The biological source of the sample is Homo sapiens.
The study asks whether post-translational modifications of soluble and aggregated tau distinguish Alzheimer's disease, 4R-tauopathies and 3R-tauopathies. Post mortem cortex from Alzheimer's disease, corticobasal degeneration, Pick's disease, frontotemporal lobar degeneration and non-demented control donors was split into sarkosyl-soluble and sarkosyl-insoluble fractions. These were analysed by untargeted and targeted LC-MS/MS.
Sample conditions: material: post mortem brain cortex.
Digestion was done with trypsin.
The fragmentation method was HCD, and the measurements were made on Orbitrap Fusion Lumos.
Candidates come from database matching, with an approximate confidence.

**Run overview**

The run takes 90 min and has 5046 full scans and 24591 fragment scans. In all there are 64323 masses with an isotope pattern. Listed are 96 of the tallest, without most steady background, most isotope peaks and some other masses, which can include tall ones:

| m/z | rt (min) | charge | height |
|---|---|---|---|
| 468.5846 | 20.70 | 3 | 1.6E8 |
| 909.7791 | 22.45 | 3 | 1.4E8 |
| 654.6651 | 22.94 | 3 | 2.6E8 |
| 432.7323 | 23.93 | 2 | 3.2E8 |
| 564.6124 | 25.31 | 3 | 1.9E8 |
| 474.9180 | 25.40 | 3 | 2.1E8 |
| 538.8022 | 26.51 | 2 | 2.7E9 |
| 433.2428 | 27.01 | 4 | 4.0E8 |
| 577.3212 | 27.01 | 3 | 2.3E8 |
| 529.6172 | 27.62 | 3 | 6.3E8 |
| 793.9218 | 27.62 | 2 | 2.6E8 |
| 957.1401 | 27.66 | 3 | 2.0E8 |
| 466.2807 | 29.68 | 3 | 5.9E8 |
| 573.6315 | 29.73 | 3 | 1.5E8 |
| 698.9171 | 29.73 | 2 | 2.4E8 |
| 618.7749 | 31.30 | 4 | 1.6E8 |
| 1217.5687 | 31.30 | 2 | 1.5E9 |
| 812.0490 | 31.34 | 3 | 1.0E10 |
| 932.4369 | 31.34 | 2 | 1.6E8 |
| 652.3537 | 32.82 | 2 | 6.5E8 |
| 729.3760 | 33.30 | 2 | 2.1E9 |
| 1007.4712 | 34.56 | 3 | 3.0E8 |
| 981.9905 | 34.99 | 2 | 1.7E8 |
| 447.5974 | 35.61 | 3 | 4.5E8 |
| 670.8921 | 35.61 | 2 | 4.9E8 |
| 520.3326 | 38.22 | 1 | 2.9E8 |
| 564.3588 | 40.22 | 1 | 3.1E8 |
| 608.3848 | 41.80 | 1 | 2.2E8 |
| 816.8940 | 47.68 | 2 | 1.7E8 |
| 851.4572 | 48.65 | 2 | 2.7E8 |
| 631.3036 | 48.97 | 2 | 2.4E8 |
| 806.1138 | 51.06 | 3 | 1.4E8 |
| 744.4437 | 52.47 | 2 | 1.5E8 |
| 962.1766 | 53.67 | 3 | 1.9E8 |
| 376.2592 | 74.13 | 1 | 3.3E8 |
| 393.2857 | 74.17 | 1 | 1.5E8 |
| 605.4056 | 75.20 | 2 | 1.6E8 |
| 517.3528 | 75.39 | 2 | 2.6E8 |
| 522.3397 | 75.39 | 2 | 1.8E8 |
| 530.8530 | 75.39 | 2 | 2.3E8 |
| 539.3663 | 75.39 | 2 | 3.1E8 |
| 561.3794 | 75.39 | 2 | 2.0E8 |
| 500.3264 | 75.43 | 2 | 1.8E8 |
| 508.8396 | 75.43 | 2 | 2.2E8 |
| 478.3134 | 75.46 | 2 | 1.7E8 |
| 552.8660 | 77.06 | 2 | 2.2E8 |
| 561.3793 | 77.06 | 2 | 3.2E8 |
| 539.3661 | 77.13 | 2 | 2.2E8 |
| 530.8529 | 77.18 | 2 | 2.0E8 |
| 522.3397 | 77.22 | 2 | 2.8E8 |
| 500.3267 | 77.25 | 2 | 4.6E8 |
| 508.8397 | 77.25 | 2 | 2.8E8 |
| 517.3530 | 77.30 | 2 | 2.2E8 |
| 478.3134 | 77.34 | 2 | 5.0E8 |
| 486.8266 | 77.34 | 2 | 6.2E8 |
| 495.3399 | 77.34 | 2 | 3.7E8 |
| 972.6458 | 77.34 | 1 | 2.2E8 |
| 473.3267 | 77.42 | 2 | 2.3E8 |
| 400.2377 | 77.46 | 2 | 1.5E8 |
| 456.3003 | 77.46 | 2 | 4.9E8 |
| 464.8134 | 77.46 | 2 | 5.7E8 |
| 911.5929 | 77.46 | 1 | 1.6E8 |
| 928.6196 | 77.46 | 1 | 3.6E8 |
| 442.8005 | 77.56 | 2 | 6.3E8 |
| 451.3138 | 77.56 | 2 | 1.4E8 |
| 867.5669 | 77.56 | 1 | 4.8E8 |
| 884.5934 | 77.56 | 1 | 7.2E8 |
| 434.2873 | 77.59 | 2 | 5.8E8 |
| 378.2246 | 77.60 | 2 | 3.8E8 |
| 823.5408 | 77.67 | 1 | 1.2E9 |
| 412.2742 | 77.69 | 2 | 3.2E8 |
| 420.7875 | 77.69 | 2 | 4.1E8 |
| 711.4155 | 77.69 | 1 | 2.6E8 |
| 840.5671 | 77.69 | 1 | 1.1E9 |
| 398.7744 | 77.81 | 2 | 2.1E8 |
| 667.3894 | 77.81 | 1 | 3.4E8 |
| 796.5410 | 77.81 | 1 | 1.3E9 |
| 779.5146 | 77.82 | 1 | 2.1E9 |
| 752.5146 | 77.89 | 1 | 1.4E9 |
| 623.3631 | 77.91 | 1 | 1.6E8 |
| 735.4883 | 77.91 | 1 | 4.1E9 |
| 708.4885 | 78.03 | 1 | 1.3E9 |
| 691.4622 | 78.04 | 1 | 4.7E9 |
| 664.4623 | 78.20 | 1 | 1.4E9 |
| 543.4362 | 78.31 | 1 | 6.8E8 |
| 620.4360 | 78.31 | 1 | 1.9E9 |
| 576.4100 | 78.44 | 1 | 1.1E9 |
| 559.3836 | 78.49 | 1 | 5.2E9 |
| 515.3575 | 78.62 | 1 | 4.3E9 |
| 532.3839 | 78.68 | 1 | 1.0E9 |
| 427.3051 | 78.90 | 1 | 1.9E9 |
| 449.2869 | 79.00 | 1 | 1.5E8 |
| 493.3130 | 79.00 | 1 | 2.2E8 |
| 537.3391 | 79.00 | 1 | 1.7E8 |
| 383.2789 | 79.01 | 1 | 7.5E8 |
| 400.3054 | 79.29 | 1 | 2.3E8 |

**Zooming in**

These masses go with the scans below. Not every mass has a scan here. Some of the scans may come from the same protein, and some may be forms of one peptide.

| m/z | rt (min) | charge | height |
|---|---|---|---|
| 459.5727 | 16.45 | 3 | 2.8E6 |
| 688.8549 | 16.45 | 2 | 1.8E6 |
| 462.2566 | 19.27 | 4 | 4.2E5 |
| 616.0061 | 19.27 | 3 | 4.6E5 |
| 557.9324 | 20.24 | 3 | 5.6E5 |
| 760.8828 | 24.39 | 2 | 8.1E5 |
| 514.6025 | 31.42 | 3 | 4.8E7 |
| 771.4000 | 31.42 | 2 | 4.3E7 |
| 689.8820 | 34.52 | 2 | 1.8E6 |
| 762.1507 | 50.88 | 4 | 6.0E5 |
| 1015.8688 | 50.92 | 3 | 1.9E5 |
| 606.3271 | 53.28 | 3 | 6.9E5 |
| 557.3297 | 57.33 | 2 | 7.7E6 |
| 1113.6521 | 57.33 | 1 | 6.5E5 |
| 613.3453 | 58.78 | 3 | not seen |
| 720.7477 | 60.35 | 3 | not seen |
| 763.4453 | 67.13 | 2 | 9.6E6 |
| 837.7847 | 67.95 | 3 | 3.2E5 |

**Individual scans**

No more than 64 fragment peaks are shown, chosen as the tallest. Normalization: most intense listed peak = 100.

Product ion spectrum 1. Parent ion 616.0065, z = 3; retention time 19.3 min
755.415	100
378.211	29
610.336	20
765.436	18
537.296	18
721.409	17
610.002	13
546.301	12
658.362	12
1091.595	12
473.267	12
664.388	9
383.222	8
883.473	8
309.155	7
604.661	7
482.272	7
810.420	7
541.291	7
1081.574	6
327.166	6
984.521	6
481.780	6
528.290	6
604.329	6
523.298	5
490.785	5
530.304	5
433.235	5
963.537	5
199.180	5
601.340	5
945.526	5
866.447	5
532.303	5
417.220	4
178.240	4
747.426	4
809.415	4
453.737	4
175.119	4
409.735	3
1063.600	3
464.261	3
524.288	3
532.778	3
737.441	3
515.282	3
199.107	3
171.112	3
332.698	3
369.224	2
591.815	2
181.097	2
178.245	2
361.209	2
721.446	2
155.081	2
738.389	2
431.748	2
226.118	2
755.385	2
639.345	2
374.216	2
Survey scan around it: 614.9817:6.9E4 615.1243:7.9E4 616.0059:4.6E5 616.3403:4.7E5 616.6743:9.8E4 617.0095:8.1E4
Interpretation: LLSRGHTPTQPGALNQR, probability 99%
Fragment matches:
y7	755.415
y7^2	378.211
precursor-NH3^3	610.336
b7	765.436
b10-H2O^2	537.296
precursor-H2O^3	610.002
b10^2	546.301
y6	658.362
b10	1091.595
b9-H2O^2	473.267
b6	664.388
b7^2	383.222
y8	883.473
int PTQ-H2O	309.155
b9^2	482.272
y15^2	810.420
y10^2	541.291
y10	1081.574
int PTQ	327.166
y9	984.521
y4	530.304
b9	963.537
a2	199.180
y5	601.340
b9-H2O	945.526
y8-NH3	866.447
y3	417.220
b7-H2O	747.426
y1	175.119
a10	1063.600
y10-NH3^2	532.778
a7	737.441
int TP	199.107
int TP-CO	171.112
b6^2	332.698
y11^2	591.815
int TP-H2O	181.097
int PG	155.081
y7-NH3	738.389
b8^2	431.748
int QP	226.118
b7-H2O^2	374.216

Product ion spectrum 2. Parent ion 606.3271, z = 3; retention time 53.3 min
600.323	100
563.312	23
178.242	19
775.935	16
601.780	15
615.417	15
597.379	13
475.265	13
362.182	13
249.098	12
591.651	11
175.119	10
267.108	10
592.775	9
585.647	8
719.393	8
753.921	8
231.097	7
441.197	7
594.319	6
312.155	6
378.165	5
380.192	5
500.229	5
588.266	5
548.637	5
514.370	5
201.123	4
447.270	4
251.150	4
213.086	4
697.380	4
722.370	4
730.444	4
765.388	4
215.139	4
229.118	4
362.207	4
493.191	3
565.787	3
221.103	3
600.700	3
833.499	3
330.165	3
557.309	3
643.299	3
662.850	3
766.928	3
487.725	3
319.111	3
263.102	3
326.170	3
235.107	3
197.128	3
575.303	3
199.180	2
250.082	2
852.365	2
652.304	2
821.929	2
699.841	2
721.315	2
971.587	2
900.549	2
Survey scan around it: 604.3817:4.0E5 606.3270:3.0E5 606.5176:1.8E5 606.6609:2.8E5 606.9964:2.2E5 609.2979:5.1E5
Interpretation: no peptide assigned

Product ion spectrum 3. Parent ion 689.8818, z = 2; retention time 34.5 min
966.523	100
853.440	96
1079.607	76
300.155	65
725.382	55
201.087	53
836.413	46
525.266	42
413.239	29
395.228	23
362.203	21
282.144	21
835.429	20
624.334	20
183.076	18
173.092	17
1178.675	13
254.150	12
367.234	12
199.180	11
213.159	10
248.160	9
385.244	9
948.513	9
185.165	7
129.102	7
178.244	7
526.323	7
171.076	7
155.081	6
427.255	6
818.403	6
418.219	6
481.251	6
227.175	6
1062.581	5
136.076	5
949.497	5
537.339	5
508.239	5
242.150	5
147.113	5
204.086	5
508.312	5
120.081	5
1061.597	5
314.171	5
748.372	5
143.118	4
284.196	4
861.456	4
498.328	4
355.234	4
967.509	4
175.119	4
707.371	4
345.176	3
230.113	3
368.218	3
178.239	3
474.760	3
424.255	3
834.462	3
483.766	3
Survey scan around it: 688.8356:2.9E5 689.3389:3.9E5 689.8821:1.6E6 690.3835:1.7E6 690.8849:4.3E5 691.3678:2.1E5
Interpretation: EAVLIQTVYNTK, probability 99%
Fragment matches:
y8	966.523
y7	853.440
y9	1079.607
b3	300.155
y6	725.382
b2	201.087
y7-NH3	836.413
y4	525.266
b4	413.239
b4-H2O	395.228
y3	362.203
b3-H2O	282.144
y7-H2O	835.429
y5	624.334
b2-H2O	183.076
a2	173.092
y10	1178.675
int LI-CO	199.180
int VL	213.159
y2	248.160
a4	385.244
y8-H2O	948.513
int VL-CO	185.165
y1-H2O	129.102
b5	526.323
y7-H2O^2	418.219
int LI	227.175
y9-NH3	1062.581
Y immonium	136.076
y8-NH3	949.497
y4-NH3	508.239
int IQ	242.150
y1	147.113
b5-H2O	508.312
y9-H2O	1061.597
int AVL	284.196
a5	498.328
int LIQ	355.234
y6-H2O	707.371
y3-NH3	345.176
int QT	230.113
y8-H2O^2	474.760
y8^2	483.766

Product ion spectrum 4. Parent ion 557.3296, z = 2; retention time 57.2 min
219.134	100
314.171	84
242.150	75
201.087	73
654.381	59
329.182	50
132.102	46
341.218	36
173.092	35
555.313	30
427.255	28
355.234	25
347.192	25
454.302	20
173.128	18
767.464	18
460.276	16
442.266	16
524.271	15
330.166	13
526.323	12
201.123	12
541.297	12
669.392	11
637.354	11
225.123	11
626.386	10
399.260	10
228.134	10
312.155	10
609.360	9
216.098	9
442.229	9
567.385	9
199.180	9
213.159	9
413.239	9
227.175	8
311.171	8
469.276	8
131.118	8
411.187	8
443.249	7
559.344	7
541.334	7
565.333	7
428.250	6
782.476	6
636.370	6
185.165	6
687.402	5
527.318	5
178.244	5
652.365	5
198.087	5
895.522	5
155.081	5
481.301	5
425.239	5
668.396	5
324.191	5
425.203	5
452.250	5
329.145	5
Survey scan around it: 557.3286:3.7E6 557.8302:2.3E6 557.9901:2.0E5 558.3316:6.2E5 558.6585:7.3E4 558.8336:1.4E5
Interpretation: AELLQVLQSL, probability 99%
Fragment matches:
y2	219.134
b3	314.171
int LQ	242.150
b2	201.087
b6	654.381
y3-H2O	329.182
y1	132.102
int LQV	341.218
a2	173.092
b5	555.313
b4	427.255
int LLQ	355.234
y3	347.192
int LLQV	454.302
b7	767.464
y4	460.276
y4-H2O	442.266
y3-NH3	330.166
y2-H2O	201.123
y6-H2O	669.392
b6-NH3	637.354
a6	626.386
a4	399.260
int QV	228.134
int QS	216.098
int LL-CO	199.180
int VL	213.159
int LL	227.175
int QVLQ	469.276
y4-NH3	443.249
y5	559.344
y5-H2O	541.334
int VLQS	428.250
y7-H2O	782.476
b6-H2O	636.370
int VL-CO	185.165
y6	687.402
a5	527.318
int QS-H2O	198.087
b8	895.522

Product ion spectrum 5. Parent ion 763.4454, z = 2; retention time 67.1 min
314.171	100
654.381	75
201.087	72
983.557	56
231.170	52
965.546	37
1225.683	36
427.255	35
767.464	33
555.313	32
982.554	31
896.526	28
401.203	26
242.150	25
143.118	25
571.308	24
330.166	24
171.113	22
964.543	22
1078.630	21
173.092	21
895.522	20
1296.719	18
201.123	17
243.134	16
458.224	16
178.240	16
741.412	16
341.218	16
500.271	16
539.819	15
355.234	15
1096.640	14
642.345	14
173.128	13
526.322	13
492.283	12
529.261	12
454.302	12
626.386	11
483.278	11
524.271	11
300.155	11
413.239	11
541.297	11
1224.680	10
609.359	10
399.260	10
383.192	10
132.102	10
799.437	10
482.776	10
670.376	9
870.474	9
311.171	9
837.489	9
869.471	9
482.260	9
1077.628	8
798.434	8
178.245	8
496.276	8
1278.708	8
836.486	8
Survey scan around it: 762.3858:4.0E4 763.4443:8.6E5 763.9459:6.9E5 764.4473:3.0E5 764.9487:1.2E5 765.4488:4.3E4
Relative to scan 4, the neutral mass is about 412.23 Da heavier. Recurring here: scan 4's b2, b3, b4, b5, b6, b7, b8 and y1.
Interpretation: AELLQVLQSLEAVL, probability 99%
Fragment matches:
b3	314.171
b6	654.381
b2	201.087
y2	231.170
b4	427.255
b7	767.464
b5	555.313
b9	982.554
int SLEA	401.203
int LQ	242.150
int AV-CO	143.118
int SLE	330.166
int AV	171.113
b9-H2O	964.543
a2	173.092
b8	895.522
int SL	201.123
int EL	243.134
int QSLE	458.224
y7-H2O	741.412
int LQV	341.218
int LLQ	355.234
int SL-CO	173.128
y5-H2O	526.322
int LLQV	454.302
a6	626.386
int EAV	300.155
y4-H2O	413.239
b11	1224.680
a4	399.260
y1	132.102
b10-H2O	1077.628

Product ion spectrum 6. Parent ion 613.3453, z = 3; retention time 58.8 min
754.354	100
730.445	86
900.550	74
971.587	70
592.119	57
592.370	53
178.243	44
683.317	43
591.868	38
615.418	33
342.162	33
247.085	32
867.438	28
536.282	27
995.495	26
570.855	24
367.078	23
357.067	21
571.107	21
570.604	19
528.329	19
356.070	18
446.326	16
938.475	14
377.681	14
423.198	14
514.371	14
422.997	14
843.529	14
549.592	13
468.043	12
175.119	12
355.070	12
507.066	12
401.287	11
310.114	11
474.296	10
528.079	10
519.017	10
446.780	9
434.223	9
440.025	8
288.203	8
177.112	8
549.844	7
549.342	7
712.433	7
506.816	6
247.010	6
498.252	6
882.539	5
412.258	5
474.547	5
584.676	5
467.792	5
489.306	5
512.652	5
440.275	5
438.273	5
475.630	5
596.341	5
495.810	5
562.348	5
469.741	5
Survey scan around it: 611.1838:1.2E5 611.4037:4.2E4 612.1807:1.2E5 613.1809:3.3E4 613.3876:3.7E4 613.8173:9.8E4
Interpretation: (+43.01)-EHLLM(+15.99)ALAGIDTLLIR, probability 75%; or something else, probability 25%
Fragment matches:
b6	754.354
y6	730.445
y8	900.550
y9	971.587
b5	683.317
y5	615.418
b5^2	342.162
b7	867.438
b4	536.282
b9	995.495
b8	938.475
b6^2	377.681
b3	423.198
y4	514.371
y7	843.529
y1	175.119
y3	401.287
b2	310.114
b7^2	434.223
y2	288.203
y6-H2O	712.433
b9^2	498.252
y8-H2O	882.539
b8^2	469.741

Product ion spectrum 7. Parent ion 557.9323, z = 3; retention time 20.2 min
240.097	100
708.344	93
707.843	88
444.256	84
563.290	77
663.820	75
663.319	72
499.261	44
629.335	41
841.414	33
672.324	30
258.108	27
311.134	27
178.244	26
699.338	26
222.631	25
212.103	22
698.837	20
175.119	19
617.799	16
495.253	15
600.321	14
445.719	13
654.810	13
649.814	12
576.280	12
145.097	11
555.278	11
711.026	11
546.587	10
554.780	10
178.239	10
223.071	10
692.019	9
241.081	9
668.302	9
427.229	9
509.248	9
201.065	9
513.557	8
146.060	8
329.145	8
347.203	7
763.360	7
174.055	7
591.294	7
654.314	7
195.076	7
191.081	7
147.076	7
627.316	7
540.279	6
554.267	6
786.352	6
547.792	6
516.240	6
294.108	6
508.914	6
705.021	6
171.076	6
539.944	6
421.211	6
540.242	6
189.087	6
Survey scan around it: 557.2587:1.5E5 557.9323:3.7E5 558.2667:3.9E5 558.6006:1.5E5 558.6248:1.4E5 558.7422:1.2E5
Interpretation: EQAW(+31.99)QRPDGQPATR, probability 90%
Fragment matches:
b2-H2O	240.097
y12^2 iso1	708.344
y12^2	707.843
y4	444.256
y10^2	563.290
y11-H2O^2 iso1	663.820
y11-H2O^2	663.319
y9^2	499.261
y6	629.335
y8	841.414
y11^2	672.324
b2	258.108
b3-H2O	311.134
y12-H2O^2 iso1	699.338
y4^2	222.631
y12-H2O^2	698.837
y1	175.119
y10-NH3^2 iso1	555.278
y10-NH3^2	554.780
b2-NH3	241.081
y4-NH3	427.229
b3	329.145
y3	347.203
y13-NH3^2	763.360
y8^2	421.211

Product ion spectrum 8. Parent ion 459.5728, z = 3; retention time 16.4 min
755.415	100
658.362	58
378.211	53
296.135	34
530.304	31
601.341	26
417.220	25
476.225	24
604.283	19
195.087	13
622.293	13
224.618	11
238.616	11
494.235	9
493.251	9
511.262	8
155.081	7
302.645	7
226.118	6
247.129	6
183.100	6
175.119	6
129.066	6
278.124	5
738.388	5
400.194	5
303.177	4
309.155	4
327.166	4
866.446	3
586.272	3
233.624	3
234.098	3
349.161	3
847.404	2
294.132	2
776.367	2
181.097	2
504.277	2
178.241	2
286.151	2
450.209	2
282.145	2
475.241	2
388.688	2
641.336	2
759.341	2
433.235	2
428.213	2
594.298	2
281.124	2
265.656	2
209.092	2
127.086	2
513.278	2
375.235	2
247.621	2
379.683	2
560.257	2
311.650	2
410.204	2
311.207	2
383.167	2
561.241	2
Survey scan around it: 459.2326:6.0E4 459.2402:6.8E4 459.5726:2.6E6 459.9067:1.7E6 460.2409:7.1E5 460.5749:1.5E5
Compared with scan 1, the neutral mass is about 469.30 Da lighter. Shared peaks include scan 1's y1, y3, y4, y5, y6, y7 and y7^2. Moved by the same mass, divided by the ion's charge: scan 1's b6 to 195.087 (b2 here), b7 to 296.135 (b3 here), b9 to 494.235 (b5 here), b9^2 to 247.621 (b5^2 here), b10 to 622.293 (b6 here).
Interpretation: GHTPTQPGALNQR, probability 99%
Fragment matches:
y7	755.415
y6	658.362
y7^2	378.211
b3	296.135
y4	530.304
y5	601.341
y3	417.220
b5-H2O	476.225
b6-H2O	604.283
b2	195.087
b6	622.293
b5-H2O^2	238.616
b5	494.235
int PG	155.081
b6-H2O^2	302.645
int QP	226.118
y1	175.119
int GA	129.066
b3-H2O	278.124
y7-NH3	738.388
y3-NH3	400.194
y2	303.177
int PTQ-H2O	309.155
int PTQ	327.166
y8-NH3	866.446
b9	847.404
b8	776.367
y2-NH3	286.151
b8^2	388.688
y6-NH3	641.336
b8-NH3	759.341
int TPTQ	428.213
a6	594.298
y4^2	265.656
int PG-CO	127.086
y4-NH3	513.278
b5^2	247.621
b8-H2O^2	379.683
b6^2	311.650

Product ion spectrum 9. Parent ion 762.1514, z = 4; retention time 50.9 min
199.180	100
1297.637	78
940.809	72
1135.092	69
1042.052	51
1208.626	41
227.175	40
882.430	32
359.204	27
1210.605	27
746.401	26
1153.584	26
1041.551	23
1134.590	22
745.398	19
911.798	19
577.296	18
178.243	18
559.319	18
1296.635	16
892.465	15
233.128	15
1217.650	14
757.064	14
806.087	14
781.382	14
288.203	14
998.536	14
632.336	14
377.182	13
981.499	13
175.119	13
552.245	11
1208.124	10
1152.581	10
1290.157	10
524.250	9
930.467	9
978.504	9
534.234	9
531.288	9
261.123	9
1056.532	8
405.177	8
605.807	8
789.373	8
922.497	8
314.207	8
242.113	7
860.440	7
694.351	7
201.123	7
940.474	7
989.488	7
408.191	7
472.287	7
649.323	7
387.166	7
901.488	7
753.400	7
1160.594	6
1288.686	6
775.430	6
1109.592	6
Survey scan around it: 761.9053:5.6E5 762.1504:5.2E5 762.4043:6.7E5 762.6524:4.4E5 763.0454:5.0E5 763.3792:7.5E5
Interpretation: LLSGPYFWSLPSRFLGDKVTSYGGELR, probability 99%
Fragment matches:
a2	199.180
y19^2 iso1	1042.052
b2	227.175
y8	882.430
y19^2	1041.551
y20^2	1134.590
y23^3	892.465
y7	781.382
y2	288.203
y9	981.499
y1	175.119
y21^2	1208.124
y5	531.288
int SGPY	405.177
b3	314.207
int SGP	242.113
y6	694.351
y25^3	940.474
int PYF	408.191
y10	1109.592

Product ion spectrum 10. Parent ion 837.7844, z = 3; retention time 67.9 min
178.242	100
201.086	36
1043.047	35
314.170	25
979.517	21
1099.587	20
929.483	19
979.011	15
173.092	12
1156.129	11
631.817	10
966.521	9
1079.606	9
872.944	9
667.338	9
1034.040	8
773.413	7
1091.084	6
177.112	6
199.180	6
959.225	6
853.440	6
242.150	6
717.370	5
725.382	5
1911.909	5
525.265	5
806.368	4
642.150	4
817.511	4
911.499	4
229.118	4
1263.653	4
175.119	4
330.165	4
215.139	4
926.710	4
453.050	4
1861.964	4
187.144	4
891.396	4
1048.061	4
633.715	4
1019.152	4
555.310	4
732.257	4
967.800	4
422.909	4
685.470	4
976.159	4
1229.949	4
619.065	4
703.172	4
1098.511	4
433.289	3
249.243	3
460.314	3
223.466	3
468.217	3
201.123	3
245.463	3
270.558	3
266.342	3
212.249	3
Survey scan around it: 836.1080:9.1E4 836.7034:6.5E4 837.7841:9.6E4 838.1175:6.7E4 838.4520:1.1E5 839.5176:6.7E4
Against scan 5, the neutral mass is about 985.46 Da heavier. Shared peaks include that scan's b2, b3 and b5.
Interpretation: AELLQVLQSLEAVLIQTVYNTK with a calcium ion in place of two protons (+37.947 Da) (unlocalised), probability 90%
Fragment matches:
b2	201.086
y18^2	1043.047
b3	314.170
y17^2 iso1	979.517
y19^2	1099.587
y16^2	929.483
y17^2	979.011
a2	173.092
y20^2	1156.129
y8	966.521
y9	1079.606
y15^2	872.944
y18-H2O^2	1034.040
y19-NH3^2	1091.084
y7	853.440
int LQ	242.150
y6	725.382
y4	525.265
b5	555.310
int SL	201.123

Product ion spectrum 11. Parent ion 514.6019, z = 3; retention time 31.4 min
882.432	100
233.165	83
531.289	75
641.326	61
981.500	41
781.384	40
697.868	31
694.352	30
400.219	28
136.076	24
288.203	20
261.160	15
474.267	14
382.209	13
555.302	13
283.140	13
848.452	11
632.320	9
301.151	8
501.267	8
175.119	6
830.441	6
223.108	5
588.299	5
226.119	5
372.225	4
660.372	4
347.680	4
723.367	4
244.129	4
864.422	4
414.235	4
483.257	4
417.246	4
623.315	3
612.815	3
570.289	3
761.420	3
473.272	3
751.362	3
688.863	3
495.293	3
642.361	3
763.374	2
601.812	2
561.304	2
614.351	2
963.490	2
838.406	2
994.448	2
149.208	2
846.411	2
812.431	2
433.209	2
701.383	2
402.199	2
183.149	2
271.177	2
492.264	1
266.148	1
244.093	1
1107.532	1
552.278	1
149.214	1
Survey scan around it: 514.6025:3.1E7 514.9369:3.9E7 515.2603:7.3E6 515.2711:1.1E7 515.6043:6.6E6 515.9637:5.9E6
Against scan 9, this peptide measures about 1503.79 Da lighter. Shared peaks include scan 9's y1, y2, y5, y6, y7, y8 and y9.
Interpretation: FLGDKVTSYGGELR, probability 99%
Fragment matches:
y8	882.432
a2	233.165
y5	531.289
y12^2	641.326
y9	981.500
y7	781.384
y13^2	697.868
y6	694.352
y3-NH3	400.219
Y immonium	136.076
y2	288.203
b2	261.160
y4	474.267
y10^2	555.302
b8	848.452
y12-H2O^2	632.320
int GDK	301.151
y1	175.119
b8-H2O	830.441
b6	660.372
y6^2	347.680
int DK	244.129
y8-H2O	864.422
int LGDK	414.235
y3	417.246
y11^2	612.815
b7	761.420
y13-H2O^2	688.863
b6-H2O	642.361
y7-H2O	763.374
b5	561.304
y9-H2O	963.490
b4	433.209
y2-NH3	271.177
y5^2	266.148
int GGE	244.093

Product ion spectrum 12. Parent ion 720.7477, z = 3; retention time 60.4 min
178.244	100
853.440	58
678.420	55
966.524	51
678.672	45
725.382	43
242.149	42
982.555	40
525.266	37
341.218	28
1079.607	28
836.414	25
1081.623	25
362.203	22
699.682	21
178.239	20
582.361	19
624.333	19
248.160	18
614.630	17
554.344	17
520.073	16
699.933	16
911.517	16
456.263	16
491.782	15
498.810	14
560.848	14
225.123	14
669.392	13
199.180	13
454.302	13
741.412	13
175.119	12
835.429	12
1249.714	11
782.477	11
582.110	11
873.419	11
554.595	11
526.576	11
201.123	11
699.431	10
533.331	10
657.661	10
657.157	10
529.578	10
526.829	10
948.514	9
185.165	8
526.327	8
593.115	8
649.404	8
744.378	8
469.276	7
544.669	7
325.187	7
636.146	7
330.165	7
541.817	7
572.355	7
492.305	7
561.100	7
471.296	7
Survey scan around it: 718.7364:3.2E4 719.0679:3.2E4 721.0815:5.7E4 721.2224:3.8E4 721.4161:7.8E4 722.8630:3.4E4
Relative to scan 3, this peptide measures about 781.47 Da heavier. The peaks in common include that scan's y2, y3, y4, y5, y6, y7, y8 and y9. Moved by the same mass: scan 3's b2 to 982.555 (b9 here), b3 to 1081.623 (b10 here).
Interpretation: LQVLQSLEAVLIQTVYNTK, probability 99%
Fragment matches:
y7	853.440
y8	966.524
y6	725.382
b2	242.149
b9	982.555
y4	525.266
b3	341.218
y9	1079.607
y7-NH3	836.414
b10	1081.623
y3	362.203
b5	582.361
y5	624.333
y2	248.160
b8	911.517
b2-NH3	225.123
b6	669.392
b4	454.302
y7-H2O	835.429
y11	1249.714
b7	782.477
int SL	201.123
y8-H2O	948.514
int QVLQ	469.276
int SLE	330.165

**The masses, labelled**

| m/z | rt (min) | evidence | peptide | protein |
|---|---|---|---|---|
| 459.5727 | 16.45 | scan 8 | GHTPTQPGALNQR | HSPG2 |
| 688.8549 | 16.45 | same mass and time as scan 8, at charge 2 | GHTPTQPGALNQR | HSPG2 |
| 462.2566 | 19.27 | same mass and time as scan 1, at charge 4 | LLSRGHTPTQPGALNQR | HSPG2 |
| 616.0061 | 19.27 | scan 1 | LLSRGHTPTQPGALNQR | HSPG2 |
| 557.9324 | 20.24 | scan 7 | EQAW(+31.99)QRPDGQPATR | HSPG2 |
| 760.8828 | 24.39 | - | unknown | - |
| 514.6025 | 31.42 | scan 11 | FLGDKVTSYGGELR | HSPG2 |
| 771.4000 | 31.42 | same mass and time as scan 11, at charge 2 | FLGDKVTSYGGELR | HSPG2 |
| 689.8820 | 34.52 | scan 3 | EAVLIQTVYNTK | HSPG2 |
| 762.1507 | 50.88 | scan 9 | LLSGPYFWSLPSRFLGDKVTSYGGELR | HSPG2 |
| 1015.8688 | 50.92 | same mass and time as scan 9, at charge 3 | LLSGPYFWSLPSRFLGDKVTSYGGELR | HSPG2 |
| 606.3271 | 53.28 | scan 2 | unknown | - |
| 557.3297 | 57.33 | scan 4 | AELLQVLQSL | HSPG2 |
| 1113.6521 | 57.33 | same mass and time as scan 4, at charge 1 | AELLQVLQSL | HSPG2 |
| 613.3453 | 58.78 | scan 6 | (+43.01)-EHLLM(+15.99)ALAGIDTLLIR (uncertain) | HSPG2, if the peptide is right |
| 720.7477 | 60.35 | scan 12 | LQVLQSLEAVLIQTVYNTK | HSPG2 |
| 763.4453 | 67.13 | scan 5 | AELLQVLQSLEAVL | HSPG2 |
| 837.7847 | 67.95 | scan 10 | AELLQVLQSLEAVLIQTVYNTK and a calcium ion in place of two protons (+37.947 Da), position not fixed by the fragments | HSPG2 |

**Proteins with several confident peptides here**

- Scans 1, 3, 4, 5, 7, 8, 9, 10, 11 and 12: 10 peptides of Basement membrane-specific heparan sulfate proteoglycan core protein (HSPG2, P98160). These scans cover residues 644-660, 680-701, 984-1010 and 1061-1074 of its 4391 residues. Scan 6 may belong here too.